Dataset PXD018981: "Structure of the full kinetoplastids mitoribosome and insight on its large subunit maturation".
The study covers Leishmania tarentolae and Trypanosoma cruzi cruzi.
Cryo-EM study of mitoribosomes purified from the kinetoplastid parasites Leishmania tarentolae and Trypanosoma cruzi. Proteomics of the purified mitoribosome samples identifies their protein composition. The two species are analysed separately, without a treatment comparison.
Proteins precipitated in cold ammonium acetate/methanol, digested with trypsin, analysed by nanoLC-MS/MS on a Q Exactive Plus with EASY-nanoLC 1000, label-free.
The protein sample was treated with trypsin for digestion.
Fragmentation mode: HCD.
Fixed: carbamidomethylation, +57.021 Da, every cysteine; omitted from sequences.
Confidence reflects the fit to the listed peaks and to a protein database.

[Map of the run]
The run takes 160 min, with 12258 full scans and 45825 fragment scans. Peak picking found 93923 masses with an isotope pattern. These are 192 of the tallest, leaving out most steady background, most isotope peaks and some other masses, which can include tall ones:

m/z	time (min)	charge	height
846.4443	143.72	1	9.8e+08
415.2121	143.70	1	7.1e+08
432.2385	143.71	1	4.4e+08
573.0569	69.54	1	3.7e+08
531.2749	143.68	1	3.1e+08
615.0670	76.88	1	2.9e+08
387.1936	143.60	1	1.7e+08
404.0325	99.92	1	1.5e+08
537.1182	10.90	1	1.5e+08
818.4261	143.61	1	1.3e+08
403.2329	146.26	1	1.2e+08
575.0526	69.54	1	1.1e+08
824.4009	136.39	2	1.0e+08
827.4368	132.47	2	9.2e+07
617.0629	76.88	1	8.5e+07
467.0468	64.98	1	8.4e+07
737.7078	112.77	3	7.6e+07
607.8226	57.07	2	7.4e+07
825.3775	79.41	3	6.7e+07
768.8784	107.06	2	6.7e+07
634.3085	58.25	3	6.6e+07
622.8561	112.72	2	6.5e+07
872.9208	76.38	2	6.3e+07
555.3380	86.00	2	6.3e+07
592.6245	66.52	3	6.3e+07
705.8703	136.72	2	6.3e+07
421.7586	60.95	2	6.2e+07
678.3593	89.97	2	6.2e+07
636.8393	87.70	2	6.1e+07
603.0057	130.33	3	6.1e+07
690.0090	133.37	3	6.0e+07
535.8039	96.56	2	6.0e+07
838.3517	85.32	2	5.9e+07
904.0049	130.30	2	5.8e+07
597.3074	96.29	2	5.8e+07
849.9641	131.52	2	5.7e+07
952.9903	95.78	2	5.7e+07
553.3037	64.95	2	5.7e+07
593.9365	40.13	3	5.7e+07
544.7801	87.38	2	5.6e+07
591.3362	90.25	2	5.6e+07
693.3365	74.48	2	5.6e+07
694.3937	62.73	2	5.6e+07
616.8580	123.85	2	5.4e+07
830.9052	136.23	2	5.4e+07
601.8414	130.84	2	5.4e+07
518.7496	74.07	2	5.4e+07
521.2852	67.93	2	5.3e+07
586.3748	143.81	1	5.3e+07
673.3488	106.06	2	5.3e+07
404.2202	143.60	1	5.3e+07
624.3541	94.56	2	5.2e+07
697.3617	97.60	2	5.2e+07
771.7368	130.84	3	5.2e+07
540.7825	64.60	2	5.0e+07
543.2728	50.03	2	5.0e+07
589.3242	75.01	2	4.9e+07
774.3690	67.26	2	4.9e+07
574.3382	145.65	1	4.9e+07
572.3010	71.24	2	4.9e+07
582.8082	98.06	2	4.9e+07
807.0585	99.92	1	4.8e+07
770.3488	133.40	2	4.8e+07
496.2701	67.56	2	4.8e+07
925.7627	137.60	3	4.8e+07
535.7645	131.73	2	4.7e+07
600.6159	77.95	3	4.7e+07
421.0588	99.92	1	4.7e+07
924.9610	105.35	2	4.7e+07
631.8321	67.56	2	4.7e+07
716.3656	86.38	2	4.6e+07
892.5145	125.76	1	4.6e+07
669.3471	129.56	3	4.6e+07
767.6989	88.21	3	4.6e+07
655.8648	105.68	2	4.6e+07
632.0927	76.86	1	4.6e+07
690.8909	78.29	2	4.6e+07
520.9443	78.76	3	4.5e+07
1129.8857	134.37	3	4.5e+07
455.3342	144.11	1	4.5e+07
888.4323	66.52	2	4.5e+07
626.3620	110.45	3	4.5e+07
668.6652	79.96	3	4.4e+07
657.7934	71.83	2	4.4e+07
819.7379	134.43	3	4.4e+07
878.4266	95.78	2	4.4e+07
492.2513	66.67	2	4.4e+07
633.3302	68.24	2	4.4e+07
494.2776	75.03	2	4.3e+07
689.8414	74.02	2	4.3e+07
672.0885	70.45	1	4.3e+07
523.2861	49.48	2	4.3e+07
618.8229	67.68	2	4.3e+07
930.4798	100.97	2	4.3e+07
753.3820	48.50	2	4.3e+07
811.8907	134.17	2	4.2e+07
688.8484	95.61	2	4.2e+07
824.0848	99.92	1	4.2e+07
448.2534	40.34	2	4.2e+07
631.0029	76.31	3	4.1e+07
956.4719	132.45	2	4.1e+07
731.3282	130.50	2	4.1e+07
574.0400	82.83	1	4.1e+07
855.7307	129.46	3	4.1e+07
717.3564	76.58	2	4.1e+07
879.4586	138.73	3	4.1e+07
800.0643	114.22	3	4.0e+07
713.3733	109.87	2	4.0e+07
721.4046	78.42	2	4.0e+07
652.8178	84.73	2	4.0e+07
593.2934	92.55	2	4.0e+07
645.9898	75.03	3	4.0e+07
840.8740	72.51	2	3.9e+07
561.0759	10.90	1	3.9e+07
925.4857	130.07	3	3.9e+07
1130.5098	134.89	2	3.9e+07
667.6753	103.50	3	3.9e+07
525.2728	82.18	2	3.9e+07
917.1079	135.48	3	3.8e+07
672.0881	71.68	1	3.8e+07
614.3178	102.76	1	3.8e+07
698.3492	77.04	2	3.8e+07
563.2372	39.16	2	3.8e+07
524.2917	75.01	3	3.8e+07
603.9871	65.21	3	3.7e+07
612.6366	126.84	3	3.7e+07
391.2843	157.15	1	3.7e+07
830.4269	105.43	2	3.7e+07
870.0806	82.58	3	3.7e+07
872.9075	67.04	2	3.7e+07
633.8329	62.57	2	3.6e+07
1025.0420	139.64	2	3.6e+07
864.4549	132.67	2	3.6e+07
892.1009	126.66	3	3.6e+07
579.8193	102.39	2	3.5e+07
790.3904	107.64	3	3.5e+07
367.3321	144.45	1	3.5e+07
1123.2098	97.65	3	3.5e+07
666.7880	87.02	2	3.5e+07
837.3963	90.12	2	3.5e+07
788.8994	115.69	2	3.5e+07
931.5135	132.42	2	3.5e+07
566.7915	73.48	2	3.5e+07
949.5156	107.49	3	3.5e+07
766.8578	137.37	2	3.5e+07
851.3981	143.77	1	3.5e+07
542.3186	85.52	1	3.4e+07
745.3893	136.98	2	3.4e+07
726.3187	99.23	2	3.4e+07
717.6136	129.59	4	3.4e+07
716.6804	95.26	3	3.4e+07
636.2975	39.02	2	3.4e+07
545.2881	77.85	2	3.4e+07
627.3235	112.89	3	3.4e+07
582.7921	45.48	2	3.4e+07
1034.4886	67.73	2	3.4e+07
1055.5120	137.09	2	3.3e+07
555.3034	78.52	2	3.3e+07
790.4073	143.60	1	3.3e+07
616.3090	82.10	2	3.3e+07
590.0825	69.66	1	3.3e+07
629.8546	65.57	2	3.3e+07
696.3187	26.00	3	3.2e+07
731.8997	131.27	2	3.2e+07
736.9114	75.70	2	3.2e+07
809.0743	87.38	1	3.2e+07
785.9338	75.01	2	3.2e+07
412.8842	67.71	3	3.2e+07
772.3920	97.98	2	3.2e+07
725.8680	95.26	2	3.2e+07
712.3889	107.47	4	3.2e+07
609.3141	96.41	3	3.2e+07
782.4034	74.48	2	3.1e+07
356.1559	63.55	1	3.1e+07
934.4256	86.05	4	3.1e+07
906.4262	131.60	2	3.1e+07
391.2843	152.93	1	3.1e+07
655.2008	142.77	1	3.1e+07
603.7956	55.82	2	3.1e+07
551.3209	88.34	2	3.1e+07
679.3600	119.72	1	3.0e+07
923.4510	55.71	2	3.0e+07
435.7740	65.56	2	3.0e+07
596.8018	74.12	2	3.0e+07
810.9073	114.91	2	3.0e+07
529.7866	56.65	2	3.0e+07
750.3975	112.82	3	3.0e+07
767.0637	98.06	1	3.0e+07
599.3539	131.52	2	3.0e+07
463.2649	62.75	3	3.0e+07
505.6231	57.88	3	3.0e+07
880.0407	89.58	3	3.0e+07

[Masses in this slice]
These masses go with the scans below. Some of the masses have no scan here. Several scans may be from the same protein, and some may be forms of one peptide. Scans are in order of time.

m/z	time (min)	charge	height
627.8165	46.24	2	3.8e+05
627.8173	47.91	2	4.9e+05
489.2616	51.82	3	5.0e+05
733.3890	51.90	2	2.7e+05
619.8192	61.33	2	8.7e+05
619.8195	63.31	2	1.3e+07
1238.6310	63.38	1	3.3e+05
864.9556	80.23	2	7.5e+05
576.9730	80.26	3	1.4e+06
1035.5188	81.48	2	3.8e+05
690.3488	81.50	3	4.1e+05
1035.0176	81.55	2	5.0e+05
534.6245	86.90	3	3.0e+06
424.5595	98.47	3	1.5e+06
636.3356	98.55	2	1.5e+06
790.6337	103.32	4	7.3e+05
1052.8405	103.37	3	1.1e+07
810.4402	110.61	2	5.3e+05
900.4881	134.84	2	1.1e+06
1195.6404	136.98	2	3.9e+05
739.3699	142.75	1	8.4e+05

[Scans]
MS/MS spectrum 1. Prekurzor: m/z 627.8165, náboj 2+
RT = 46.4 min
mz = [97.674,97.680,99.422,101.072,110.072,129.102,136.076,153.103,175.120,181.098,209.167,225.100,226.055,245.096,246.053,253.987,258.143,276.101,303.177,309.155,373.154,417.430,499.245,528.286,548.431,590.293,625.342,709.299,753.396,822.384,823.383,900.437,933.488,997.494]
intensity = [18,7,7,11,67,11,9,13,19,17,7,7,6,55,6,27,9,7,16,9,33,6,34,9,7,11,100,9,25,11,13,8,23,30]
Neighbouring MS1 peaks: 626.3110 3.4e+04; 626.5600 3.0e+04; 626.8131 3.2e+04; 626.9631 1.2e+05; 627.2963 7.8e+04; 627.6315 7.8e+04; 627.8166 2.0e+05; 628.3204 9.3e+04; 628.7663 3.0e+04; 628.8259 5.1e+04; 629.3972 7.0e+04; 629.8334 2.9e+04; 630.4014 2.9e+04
Plausible peptides:
- SGIPM[Oxidation]QPPQQR - 0.99
Protein: Uncharacterized protein (LtaPh_1708400, A0A640KF08)
Fragment ions: immonium Q (101.072); y1 (175.120); b3 (258.143); y2 (303.177); int(PM[Oxidation]Q) (373.154); y8 2+ (499.245); y4 (528.286); y5 (625.342); y6 (753.396); y7 (900.437); y8-CH4SO (933.488); y8 (997.494)

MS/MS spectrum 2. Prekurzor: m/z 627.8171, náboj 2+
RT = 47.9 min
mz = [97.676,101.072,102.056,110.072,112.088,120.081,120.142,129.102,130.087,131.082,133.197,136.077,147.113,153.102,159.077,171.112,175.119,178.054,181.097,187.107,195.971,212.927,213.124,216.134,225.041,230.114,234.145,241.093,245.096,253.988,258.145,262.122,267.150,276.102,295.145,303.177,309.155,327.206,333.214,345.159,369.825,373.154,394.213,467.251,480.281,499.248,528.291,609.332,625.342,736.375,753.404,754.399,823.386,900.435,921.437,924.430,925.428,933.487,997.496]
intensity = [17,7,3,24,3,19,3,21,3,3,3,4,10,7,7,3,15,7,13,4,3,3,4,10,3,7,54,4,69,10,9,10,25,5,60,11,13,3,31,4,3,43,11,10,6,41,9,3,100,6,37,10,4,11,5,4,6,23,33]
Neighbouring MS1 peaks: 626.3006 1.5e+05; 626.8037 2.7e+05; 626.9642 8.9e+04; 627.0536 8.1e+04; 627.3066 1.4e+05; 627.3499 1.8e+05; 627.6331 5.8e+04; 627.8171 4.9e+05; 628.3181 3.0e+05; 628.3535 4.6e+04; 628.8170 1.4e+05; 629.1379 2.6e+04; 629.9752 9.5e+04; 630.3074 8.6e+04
Same precursor as scan 1, but 2 min later. The peaks in common include that scan's y1, y2, y4, y5, y6, y7, y8 and y8 2+.
Plausible peptides:
- SGIPM[Oxidation]QPPQQR - 0.99
Protein: Uncharacterized protein (LtaPh_1708400, A0A640KF08)
Fragment ions: immonium Q (101.072); immonium R-NH3 (112.088); y1 (175.119); b3 (258.145); y2 (303.177); int(PM[Oxidation]Q) (373.154); y8-CH4SO 2+ (467.251); y8 2+ (499.248); y4 (528.291); y5 (625.342); y6-NH3 (736.375); y6 (753.404); y7 (900.435); y8-CH4SO (933.487); y8 (997.496)

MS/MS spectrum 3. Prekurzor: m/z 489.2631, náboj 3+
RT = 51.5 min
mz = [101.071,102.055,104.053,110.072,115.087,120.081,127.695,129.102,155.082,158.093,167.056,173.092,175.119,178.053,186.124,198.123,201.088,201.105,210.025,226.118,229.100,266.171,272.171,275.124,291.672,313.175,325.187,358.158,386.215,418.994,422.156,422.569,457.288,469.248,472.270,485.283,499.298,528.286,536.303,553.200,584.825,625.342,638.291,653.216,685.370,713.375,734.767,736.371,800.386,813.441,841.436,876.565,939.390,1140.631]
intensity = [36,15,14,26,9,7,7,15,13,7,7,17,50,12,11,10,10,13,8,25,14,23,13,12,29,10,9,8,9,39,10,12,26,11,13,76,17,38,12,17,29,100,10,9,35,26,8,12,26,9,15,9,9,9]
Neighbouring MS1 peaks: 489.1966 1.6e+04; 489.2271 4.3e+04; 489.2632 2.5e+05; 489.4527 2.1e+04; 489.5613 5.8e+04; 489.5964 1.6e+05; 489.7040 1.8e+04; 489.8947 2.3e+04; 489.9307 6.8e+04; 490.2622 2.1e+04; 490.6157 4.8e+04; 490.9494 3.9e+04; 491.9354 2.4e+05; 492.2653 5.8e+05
Against scan 2, this peptide measures about 211.15 Da heavier. Shared peaks include scan 2's y1, y4 and y5.
Plausible peptides:
- ARSGIPMQPPQQR - 0.99
Protein: Uncharacterized protein (LtaPh_1708400, A0A640KF08)
Fragment ions: immonium Q (101.071); immonium M (104.053); b3 2+ (158.093); y1 (175.119); b6 2+ (291.672); y5 2+ (313.175); a5 (457.288); b5 (485.283); y4 (528.286); y5 (625.342); b7 (713.375); y6-NH3 (736.371); a8 (813.441); b8 (841.436)
Further peaks fit a co-eluting peptide: HHM[Oxidation]MIDGEINPR (3+), giving y2 (272.171); b2 (275.124); y3 (386.215); y4 (499.298); b4 (553.200); y7 (800.386)

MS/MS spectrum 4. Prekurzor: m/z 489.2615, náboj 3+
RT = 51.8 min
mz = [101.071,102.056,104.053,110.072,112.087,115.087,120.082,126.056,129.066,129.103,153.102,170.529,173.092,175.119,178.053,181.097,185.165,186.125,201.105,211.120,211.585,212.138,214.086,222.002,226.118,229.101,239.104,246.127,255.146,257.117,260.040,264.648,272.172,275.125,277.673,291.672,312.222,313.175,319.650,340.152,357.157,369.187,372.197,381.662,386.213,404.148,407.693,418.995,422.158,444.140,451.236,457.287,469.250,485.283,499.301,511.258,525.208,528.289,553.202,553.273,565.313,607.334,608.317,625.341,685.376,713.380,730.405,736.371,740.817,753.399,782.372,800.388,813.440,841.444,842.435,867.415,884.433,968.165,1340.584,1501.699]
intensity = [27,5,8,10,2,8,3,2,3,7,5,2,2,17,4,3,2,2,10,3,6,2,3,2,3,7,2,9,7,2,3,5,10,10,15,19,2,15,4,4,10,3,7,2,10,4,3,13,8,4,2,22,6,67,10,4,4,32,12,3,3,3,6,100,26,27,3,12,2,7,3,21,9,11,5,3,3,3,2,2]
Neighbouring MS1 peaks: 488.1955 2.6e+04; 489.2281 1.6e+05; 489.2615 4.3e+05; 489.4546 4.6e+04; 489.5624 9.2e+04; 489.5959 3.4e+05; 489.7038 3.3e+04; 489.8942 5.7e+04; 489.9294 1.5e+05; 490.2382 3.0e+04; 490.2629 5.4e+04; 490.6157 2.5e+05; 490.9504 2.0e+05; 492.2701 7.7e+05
Same precursor as scan 3 and at about the same time. Recurring here: that scan's b5, b6 2+, b7, y1, y4, y5 and y5 2+.
Plausible peptides:
- ARSGIPMQPPQQR - 0.99
Protein: Uncharacterized protein (LtaPh_1708400, A0A640KF08)
Fragment ions: immonium Q (101.071); immonium M (104.053); immonium R-NH3 (112.087); y1 (175.119); int(PM-CO) (201.105); b2-NH3 (211.120); int(QP) (226.118); int(PM) (229.101); y4 2+ (264.648); b6 2+ (291.672); y5 2+ (313.175); int(PMQ) (357.157); b4 (372.197); a5 (457.287); b5 (485.283); y4-NH3 (511.258); y4 (528.289); b6-NH3 (565.313); y5-NH3 (608.317); y5 (625.341); b7 (713.380); y6-NH3 (736.371); y6 (753.399); y7-NH3 (867.415); y7 (884.433)
Further peaks fit a co-eluting peptide: HHM[Oxidation]MIDGEINPR (3+), giving y2 (272.172); b2 (275.125); y3 (386.213); b3 (422.158); y4 (499.301); b4 (553.202); y7 (800.388)

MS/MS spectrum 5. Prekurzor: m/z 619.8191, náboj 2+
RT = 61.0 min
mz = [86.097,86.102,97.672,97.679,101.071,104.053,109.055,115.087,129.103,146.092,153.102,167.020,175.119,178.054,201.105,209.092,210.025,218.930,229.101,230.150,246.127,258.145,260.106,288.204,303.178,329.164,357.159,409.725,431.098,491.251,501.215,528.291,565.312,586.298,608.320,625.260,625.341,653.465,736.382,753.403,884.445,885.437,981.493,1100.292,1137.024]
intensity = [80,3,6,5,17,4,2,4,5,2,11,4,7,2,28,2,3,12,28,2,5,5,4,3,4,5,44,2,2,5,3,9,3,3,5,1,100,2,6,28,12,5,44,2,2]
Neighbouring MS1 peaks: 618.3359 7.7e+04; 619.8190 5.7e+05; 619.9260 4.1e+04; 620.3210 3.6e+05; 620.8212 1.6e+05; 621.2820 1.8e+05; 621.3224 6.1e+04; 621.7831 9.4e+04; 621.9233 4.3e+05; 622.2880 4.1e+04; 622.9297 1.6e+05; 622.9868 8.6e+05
Against scan 1, this peptide measures about 15.99 Da lighter. The peaks in common include scan 1's b3, y1, y2, y4, y5 and y6. Moved by the same mass, divided by the ion's charge: scan 1's y7 to 884.445, y8 to 981.493, y8 2+ to 491.251.
Plausible peptides:
- SGIPMQPPQQR - 0.99
Protein: Uncharacterized protein (LtaPh_1708400, A0A640KF08)
Fragment ions: immonium L/I (86.097); immonium Q (101.071); immonium M (104.053); y1 (175.119); int(PM-CO) (201.105); int(PM) (229.101); a3 (230.150); b3 (258.145); int(MQ) (260.106); y2 (303.178); int(PMQ) (357.159); y8 2+ (491.251); y4 (528.291); y5-NH3 (608.320); y5 (625.341); y6-NH3 (736.382); y6 (753.403); y7 (884.445); y8 (981.493)

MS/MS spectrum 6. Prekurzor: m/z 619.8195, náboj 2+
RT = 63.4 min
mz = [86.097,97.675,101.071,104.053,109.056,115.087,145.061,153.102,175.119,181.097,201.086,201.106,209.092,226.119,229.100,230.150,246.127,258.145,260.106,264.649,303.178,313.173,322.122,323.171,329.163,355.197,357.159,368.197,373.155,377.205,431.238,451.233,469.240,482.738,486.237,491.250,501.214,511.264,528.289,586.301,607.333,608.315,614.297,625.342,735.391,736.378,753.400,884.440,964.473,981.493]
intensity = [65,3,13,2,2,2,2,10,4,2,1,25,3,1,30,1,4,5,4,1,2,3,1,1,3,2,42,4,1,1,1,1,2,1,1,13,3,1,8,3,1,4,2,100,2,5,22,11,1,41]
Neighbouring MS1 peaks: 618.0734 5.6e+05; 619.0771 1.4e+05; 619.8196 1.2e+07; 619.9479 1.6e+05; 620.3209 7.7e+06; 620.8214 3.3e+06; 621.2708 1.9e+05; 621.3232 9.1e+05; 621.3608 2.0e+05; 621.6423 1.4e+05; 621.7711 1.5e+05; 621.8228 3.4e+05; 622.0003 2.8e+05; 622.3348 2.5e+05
Same precursor as scan 5, but 2 min later. Shared peaks include scan 5's y1, y2, y4, y5, y6, y7, y8 and y8 2+.
Plausible peptides:
- SGIPMQPPQQR - 0.99
Protein: Uncharacterized protein (LtaPh_1708400, A0A640KF08)
Fragment ions: immonium L/I (86.097); immonium Q (101.071); immonium M (104.053); b2 (145.061); y1 (175.119); int(PM-CO) (201.106); int(QP) (226.119); int(PM) (229.100); a3 (230.150); b3 (258.145); int(MQ) (260.106); y2 (303.178); y5 2+ (313.173); int(QPP) (323.171); b4 (355.197); int(PMQ) (357.159); y6 2+ (377.205); y3 (431.238); int(QPPQ) (451.233); y8-NH3 2+ (482.738); b5 (486.237); y8 2+ (491.250); y4-NH3 (511.264); y4 (528.289); a6 (586.301); y5-NH3 (608.315); b6 (614.297); y5 (625.342); y6-NH3 (736.378); y6 (753.400); y7 (884.440); y8-NH3 (964.473); y8 (981.493)

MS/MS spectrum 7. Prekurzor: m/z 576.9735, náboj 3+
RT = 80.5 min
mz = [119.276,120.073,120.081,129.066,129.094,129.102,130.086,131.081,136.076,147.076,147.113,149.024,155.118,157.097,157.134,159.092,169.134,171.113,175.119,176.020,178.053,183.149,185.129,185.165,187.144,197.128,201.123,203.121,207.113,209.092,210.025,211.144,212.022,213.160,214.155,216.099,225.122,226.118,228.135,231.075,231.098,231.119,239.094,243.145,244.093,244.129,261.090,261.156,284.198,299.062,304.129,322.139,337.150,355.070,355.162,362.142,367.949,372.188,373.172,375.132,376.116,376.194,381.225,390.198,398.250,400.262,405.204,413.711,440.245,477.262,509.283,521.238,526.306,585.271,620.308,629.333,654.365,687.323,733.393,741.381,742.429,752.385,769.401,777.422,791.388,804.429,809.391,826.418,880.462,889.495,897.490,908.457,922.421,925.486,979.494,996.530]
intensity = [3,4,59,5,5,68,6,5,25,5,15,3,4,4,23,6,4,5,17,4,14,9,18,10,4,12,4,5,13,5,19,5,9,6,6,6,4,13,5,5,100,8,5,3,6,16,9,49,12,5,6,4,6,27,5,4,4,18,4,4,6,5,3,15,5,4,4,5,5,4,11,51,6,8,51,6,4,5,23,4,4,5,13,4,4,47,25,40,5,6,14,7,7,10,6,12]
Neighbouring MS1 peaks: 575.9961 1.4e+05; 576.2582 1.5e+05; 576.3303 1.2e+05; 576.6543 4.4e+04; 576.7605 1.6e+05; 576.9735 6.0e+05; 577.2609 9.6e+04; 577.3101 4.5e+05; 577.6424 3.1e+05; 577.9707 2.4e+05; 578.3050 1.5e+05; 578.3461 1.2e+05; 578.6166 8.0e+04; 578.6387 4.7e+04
Plausible peptides:
- QLRQQDGVALVMENK - 0.99
Protein: Uncharacterized protein (LtaPh_1708400, A0A640KF08)
Fragment ions: y1-H2O (129.102); y1-NH3 (130.086); y2 2+ (131.081); y1 (147.113); a2 (214.155); b2-NH3 (225.122); int(GVA) (228.135); y2-H2O (243.145); y2-NH3 (244.129); y2 (261.156); int(VAL) (284.198); y3-H2O (372.188); y3-NH3 (373.172); int(MEN) (375.132); b6-H2O 2+ (376.194); b3-NH3 (381.225); y3 (390.198); b3 (398.250); b7 2+ (413.711); b4-NH3 (509.283); y4 (521.238); b4 (526.306); y5 (620.308); b5 (654.365); y6 (733.393); b6 (769.401); y7 (804.429); b7-NH3 (809.391); b7 (826.418); a8 (897.490); b8-NH3 (908.457); b8 (925.486); b9-NH3 (979.494); b9 (996.530)

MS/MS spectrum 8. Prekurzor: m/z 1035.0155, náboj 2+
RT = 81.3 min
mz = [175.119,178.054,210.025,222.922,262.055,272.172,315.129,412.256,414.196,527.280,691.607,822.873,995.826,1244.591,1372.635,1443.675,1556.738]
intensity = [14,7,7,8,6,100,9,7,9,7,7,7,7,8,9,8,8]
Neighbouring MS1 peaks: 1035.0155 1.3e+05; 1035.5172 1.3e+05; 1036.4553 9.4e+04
Plausible peptides:
- IVANEVAQDSSGAGAAAVADPR - 0.90
Protein: Uncharacterized protein (LtaPh_1708400, A0A640KF08)
Fragment ions: y1 (175.119); y2 (272.172); int(ANE) (315.129); int(VANE) (414.196); b5 (527.280); y14 (1244.591); y15 (1372.635); y16 (1443.675)

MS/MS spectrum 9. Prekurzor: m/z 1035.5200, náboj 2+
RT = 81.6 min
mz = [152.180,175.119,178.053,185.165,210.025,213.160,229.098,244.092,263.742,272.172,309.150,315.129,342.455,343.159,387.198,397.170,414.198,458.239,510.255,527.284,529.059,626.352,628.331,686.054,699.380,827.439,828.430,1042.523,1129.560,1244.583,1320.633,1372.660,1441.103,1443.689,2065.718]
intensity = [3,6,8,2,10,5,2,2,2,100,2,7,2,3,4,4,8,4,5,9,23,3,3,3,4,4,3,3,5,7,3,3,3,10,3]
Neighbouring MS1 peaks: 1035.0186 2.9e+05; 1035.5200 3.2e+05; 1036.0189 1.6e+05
Plausible peptides:
- IVANEVAQDSSGAGAAAVADPR as its M+1 isotope - 0.99
Protein: Uncharacterized protein (LtaPh_1708400, A0A640KF08)
Fragment ions: y1 (175.119); a2 (185.165); b2 (213.160); int(NE) (244.092); y2 (272.172); int(ANE) (315.129); int(NEV) (343.159); y3 (387.198); int(VANE) (414.198); y4 (458.239); b5-NH3 (510.255); b5 (527.284); b6 (626.352); y7 (699.380); y9 (827.439); y12 (1042.523); y13 (1129.560); y14 (1244.583); y15 (1372.660); y16 (1443.689)

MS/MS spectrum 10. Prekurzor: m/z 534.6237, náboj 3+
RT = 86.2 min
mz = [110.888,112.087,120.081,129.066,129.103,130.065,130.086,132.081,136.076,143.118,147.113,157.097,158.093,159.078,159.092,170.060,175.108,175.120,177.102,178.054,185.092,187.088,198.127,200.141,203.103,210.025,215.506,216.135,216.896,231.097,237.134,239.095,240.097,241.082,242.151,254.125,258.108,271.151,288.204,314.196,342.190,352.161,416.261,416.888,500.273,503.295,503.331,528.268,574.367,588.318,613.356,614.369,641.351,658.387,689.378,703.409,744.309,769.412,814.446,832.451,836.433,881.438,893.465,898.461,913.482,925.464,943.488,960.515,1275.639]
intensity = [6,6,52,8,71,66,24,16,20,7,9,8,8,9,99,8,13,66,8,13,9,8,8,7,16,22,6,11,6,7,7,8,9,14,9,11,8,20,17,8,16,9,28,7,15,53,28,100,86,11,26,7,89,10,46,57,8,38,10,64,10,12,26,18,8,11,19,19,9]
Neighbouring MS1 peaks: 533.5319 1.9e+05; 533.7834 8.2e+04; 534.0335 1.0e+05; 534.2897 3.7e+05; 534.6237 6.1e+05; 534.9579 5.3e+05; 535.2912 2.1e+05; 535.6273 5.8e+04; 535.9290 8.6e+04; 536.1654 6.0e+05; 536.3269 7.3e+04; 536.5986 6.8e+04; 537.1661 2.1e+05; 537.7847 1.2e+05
Plausible peptides:
- TTKAHGIGFWSGAIR - 0.99
Protein: Uncharacterized protein (LtaPh_1708400, A0A640KF08)
Fragment ions: immonium R-NH3 (112.087); immonium F (120.081); b3-H2O 2+ (157.097); y1-NH3 (158.093); immonium W (159.092); a2 (175.108); y1 (175.120); b2-H2O (185.092); b2 (203.103); int(GAI) (242.151); y2 (288.204); y4 (416.261); y5 (503.295); y6 (689.378); y7 (836.433); y8 (893.465); b9 (913.482)
Further peaks fit a co-eluting peptide: NRAWLQEEASKLR (3+), giving b2 (271.151); b3 (342.190); y4 (503.331); b4 (528.268); y5 (574.367); b5 (641.351); y6 (703.409); b6 (769.412); y7 (832.451); y8 (960.515)

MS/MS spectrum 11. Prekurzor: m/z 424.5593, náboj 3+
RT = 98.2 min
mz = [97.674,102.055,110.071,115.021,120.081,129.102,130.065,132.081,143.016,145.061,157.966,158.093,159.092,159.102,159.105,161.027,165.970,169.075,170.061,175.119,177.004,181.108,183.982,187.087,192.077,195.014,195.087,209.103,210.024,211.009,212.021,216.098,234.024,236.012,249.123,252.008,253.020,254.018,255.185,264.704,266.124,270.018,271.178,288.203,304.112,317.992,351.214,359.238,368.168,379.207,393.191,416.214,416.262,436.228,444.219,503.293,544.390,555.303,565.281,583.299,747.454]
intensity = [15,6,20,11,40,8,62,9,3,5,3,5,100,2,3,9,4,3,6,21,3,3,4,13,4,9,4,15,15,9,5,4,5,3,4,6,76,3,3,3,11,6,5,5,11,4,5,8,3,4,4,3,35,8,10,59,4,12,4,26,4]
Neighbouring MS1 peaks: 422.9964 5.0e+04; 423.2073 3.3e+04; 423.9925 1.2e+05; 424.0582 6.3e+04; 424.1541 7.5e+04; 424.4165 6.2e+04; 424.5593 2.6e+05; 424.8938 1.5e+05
Relative to scan 10, this peptide measures about 330.19 Da lighter. Recurring here: that scan's y1, y2, y4 and y5. Shifted by that mass: that scan's b9 to 583.299 (b6 here).
Plausible peptides:
- AHGIGFWSGAIR - 0.99
Protein: Uncharacterized protein (LtaPh_1708400, A0A640KF08)
Fragment ions: immonium H (110.071); immonium F (120.081); int(SG) (145.061); y1-NH3 (158.093); immonium W (159.092); y1 (175.119); a2 (181.108); int(HG) (195.087); b2 (209.103); int(SGA) (216.098); b3 (266.124); y2-NH3 (271.178); y2 (288.203); a4 (351.214); y3 (359.238); b4 (379.207); y4 (416.262); b5 (436.228); y5 (503.293); a6 (555.303); b6-H2O (565.281); b6 (583.299)

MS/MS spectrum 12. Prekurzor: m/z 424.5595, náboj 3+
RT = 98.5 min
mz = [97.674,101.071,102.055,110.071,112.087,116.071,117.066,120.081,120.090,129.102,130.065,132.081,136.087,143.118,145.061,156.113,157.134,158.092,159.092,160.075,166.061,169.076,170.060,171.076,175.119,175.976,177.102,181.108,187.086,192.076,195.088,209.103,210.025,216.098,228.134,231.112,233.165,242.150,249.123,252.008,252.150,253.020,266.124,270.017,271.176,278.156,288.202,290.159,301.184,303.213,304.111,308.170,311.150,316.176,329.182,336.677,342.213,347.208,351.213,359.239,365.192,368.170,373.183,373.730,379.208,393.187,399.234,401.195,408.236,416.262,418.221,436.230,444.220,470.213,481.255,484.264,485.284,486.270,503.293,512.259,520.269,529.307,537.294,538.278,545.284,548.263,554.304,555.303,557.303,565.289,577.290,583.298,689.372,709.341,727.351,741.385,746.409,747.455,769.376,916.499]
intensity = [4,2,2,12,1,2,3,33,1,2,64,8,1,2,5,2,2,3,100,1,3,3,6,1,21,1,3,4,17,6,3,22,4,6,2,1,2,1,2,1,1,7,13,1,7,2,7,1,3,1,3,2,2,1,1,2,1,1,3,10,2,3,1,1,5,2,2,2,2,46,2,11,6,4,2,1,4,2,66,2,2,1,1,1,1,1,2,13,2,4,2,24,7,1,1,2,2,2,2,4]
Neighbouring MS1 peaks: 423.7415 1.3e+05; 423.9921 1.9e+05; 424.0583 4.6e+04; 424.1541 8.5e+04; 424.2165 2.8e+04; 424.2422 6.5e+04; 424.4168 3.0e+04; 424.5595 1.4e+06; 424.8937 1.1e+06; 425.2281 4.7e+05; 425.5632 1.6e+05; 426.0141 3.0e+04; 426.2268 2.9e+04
The same precursor as scan 11 and at about the same time. The peaks in common include that scan's b4, b5, b6, y1, y2, y3, y4 and y5.
Plausible peptides:
- AHGIGFWSGAIR - 0.99
Protein: Uncharacterized protein (LtaPh_1708400, A0A640KF08)
Fragment ions: immonium H (110.071); immonium R-NH3 (112.087); int(SG-CO) (117.066); immonium F (120.081); int(SG) (145.061); y1-NH3 (158.092); immonium W (159.092); y1 (175.119); a2 (181.108); int(HG) (195.088); b2 (209.103); int(SGA) (216.098); int(GIG) (228.134); int(GAI) (242.150); y5 2+ (252.150); b3 (266.124); y2-NH3 (271.176); y2 (288.202); int(HGI) (308.170); int(SGAI) (329.182); y6-NH3 2+ (336.677); y3-NH3 (342.213); a4 (351.213); y3 (359.239); int(HGIG) (365.192); b4 (379.208); y4-NH3 (399.234); a5 (408.236); y4 (416.262); b5-H2O (418.221); b5 (436.230); y5-H2O (485.284); y5-NH3 (486.270); y5 (503.293); a6 (555.303); b6-H2O (565.289); b6 (583.298); y6 (689.372); a7 (741.385); b7 (769.376)

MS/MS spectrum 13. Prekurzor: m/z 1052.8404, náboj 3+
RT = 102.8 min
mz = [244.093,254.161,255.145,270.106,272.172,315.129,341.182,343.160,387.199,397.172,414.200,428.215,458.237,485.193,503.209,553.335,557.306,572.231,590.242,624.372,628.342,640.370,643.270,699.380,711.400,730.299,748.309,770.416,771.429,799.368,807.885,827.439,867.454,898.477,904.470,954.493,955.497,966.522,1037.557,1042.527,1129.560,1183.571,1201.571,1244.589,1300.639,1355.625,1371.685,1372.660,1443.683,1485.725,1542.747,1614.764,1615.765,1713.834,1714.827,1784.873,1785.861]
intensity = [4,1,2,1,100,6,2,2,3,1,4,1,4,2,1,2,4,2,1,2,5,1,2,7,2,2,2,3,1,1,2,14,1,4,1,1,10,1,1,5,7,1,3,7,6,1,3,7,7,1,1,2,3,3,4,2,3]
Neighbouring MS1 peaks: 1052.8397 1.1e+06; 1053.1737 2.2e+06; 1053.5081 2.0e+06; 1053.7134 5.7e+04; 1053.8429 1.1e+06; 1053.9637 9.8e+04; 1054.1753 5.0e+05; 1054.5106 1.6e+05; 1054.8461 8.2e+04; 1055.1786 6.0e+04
Compared with scan 8, the neutral mass is about 1087.48 Da heavier. The peaks in common include that scan's y2, y14 and y16. Moved by the same mass: scan 8's b5 to 1614.764 (b17 here).
Plausible peptides:
- GTESGASASPDKIVANEVAQDSSGAGAAAVADPR - 0.99
Protein: Uncharacterized protein (LtaPh_1708400, A0A640KF08)
Fragment ions: int(NE) (244.093); y2-H2O (254.161); y2-NH3 (255.145); b3-H2O (270.106); y2 (272.172); int(ANE) (315.129); int(PDK) (341.182); int(NEV) (343.160); y3 (387.199); int(VANE) (414.200); int(SPDK) (428.215); y4 (458.237); b6 (503.209); int(PDKIV) (553.335); y5 (557.306); b7-H2O (572.231); b7 (590.242); int(PDKIVA) (624.372); y6 (628.342); b8-H2O (643.270); y7 (699.380); b9-H2O (730.299); b9 (748.309); y8 (770.416); b17-NH3 2+ (799.368); b17 2+ (807.885); y9 (827.439); y10 (898.477); y11 (955.497); y12 (1042.527); y13 (1129.560); b13-H2O (1183.571); b13 (1201.571); y14 (1244.589); b14 (1300.639); y15-NH3 (1355.625); b15 (1371.685); y16 (1443.683); b16 (1485.725); y17 (1542.747); b17 (1614.764); b17 M+1 (1615.765); b18 (1713.834); b18 M+1 (1714.827); b19 (1784.873)

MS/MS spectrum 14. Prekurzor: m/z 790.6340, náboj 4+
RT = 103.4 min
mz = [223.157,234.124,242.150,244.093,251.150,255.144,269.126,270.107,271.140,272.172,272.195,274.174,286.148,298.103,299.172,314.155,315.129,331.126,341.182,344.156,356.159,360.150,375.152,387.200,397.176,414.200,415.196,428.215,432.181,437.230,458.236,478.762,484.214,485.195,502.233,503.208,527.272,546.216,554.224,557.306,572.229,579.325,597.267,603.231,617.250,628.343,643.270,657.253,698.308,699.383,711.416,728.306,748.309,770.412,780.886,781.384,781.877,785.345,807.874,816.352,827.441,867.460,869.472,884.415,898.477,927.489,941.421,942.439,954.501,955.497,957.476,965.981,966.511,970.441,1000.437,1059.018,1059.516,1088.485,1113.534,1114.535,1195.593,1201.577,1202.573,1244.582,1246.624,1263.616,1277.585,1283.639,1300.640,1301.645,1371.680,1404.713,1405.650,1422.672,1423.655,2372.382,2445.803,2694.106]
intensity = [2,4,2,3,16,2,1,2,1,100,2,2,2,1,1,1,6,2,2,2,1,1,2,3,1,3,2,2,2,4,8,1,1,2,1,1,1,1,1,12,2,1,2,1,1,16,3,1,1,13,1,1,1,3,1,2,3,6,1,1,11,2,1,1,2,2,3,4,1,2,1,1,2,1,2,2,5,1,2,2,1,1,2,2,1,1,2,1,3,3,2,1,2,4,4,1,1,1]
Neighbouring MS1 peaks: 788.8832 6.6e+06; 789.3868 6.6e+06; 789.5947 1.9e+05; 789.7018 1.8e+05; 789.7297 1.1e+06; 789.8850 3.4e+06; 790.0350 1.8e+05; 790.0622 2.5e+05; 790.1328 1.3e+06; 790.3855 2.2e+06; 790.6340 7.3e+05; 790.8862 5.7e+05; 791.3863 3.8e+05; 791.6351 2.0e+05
Plausible peptides:
- GTESGASASPDKIVANEVAQDSSGAGAAAVADPR as its M+3 isotope - 0.98
Protein: Uncharacterized protein (LtaPh_1708400, A0A640KF08)
Fragment ions: int(AAV) (242.150); int(NE) (244.093); y2-NH3 (255.144); b3-H2O (270.107); int(AGAA) (271.140); y2 (272.172); int(VAQ) (299.172); int(ANE) (315.129); int(QDS) (331.126); int(PDK) (341.182); b4 (375.152); y3 (387.200); int(VANE) (414.200); int(SPDK) (428.215); y4 (458.236); b6-H2O (485.195); b6 (503.208); y5 (557.306); b7-H2O (572.229); y6 (628.343); b8-H2O (643.270); y7 (699.383); b9 (748.309); y8 (770.412); y9 (827.441); b19-NH3 2+ (884.415); y10 (898.477); y11 (955.497); b12 (1088.485); b13 (1201.577); b13 M+1 (1202.573); y14 (1244.582); b14 (1300.640); b14 M+1 (1301.645); b15 (1371.680)

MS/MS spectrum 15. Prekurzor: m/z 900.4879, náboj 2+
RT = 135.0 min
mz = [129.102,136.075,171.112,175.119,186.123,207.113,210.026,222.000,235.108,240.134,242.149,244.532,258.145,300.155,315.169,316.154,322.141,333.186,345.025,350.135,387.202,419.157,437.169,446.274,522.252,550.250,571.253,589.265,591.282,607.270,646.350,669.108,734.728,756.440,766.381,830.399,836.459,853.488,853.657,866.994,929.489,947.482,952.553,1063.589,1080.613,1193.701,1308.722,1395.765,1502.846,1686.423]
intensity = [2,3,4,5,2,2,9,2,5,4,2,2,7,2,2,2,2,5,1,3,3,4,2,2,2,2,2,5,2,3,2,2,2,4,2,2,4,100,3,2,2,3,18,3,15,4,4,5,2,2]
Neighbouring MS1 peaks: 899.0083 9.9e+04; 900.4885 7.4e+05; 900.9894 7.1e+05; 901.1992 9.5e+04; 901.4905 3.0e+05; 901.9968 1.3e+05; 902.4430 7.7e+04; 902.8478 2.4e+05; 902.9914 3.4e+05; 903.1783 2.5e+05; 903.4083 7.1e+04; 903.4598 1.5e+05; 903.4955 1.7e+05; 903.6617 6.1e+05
Plausible peptides:
- GLSFSDLQVPPNVLSAR - 0.99
Protein: Uncharacterized protein (LtaPh_1708400, A0A640KF08)
Fragment ions: b2 (171.112); y1 (175.119); int(SF-CO) (207.113); int(SF) (235.108); b3-H2O (240.134); int(LQ) (242.149); b3 (258.145); int(SFS) (322.141); y3 (333.186); int(FSD) (350.135); b4-H2O (387.202); int(SFSD) (437.169); y4 (446.274); b6-H2O (589.265); b6 (607.270); y12-NH3 2+ (646.350); y7 (756.440); b8-H2O (830.399); y8-NH3 (836.459); y8 (853.488); b9-H2O (929.489); b9 (947.482); y9 (952.553); y10-NH3 (1063.589); y10 (1080.613); y11 (1193.701); y12 (1308.722); y13 (1395.765)

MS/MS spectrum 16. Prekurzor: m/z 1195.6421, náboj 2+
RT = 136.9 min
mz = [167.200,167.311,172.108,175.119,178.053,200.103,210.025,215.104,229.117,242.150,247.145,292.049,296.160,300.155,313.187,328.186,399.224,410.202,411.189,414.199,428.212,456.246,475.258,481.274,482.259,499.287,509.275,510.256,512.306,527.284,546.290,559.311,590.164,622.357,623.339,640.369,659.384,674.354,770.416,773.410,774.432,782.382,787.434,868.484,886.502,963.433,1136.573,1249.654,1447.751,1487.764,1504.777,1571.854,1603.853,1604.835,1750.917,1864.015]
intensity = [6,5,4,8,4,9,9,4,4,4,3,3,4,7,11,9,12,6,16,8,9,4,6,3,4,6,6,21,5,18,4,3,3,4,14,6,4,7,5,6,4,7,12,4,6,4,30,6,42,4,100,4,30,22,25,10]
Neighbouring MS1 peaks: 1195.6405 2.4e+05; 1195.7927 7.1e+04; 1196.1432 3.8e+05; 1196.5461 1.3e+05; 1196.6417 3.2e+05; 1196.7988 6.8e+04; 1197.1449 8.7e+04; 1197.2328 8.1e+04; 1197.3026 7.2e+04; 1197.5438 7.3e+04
Plausible peptides:
- QAIDVLFVGPTLPSAVSGASASFR - 0.99
Protein: Uncharacterized protein (LtaPh_1708400, A0A640KF08)
Fragment ions: a2 (172.108); y1 (175.119); b2 (200.103); int(DV) (215.104); int(ID) (229.117); int(FV) (247.145); b3-NH3 (296.160); int(AID) (300.155); b3 (313.187); int(IDV) (328.186); int(AIDV) (399.224); b4-H2O (410.202); b4-NH3 (411.189); b4 (428.212); int(DVLF) (475.258); a5 (499.287); b5-H2O (509.275); b5-NH3 (510.256); b5 (527.284); b6-H2O (622.357); b6-NH3 (623.339); b6 (640.369); b7-NH3 (770.416); y8 (782.382); b7 (787.434); b8 (886.502); y12 (1136.573); y13 (1249.654); y15 (1447.751); y16-NH3 (1487.764); y16 (1504.777); y17 (1603.853); y18 (1750.917); y19 (1864.015)

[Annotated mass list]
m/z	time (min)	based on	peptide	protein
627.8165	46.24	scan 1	SGIPM[Oxidation]QPPQQR	Uncharacterized protein (A0A640KF08)
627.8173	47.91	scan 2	SGIPM[Oxidation]QPPQQR	Uncharacterized protein (A0A640KF08)
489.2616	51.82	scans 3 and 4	ARSGIPMQPPQQR	Uncharacterized protein (A0A640KF08)
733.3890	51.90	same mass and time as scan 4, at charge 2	ARSGIPMQPPQQR	Uncharacterized protein (A0A640KF08)
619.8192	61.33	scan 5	SGIPMQPPQQR	Uncharacterized protein (A0A640KF08)
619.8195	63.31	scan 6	SGIPMQPPQQR	Uncharacterized protein (A0A640KF08)
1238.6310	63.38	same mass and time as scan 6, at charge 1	SGIPMQPPQQR	Uncharacterized protein (A0A640KF08)
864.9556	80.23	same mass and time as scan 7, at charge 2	QLRQQDGVALVMENK	Uncharacterized protein (A0A640KF08)
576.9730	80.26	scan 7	QLRQQDGVALVMENK	Uncharacterized protein (A0A640KF08)
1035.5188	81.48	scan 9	IVANEVAQDSSGAGAAAVADPR as its M+1 isotope	Uncharacterized protein (A0A640KF08)
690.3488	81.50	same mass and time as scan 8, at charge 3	IVANEVAQDSSGAGAAAVADPR	Uncharacterized protein (A0A640KF08)
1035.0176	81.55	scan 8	IVANEVAQDSSGAGAAAVADPR	Uncharacterized protein (A0A640KF08)
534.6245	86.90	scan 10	TTKAHGIGFWSGAIR	Uncharacterized protein (A0A640KF08)
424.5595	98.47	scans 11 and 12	AHGIGFWSGAIR	Uncharacterized protein (A0A640KF08)
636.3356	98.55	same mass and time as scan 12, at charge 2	AHGIGFWSGAIR	Uncharacterized protein (A0A640KF08)
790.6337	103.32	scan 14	GTESGASASPDKIVANEVAQDSSGAGAAAVADPR as its M+3 isotope	Uncharacterized protein (A0A640KF08)
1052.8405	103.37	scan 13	GTESGASASPDKIVANEVAQDSSGAGAAAVADPR	Uncharacterized protein (A0A640KF08)
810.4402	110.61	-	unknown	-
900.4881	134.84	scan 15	GLSFSDLQVPPNVLSAR	Uncharacterized protein (A0A640KF08)
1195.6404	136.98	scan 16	QAIDVLFVGPTLPSAVSGASASFR	Uncharacterized protein (A0A640KF08)
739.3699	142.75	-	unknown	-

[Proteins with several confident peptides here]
- Scans 1, 2, 3, 4, 5, 6, 7, 8, 9, 10, 11, 12, 13, 14, 15 and 16: 9 peptides of Uncharacterized protein (LtaPh_1708400, A0A640KF08). These scans cover residues 156-219 and 292-345 of its 807 residues.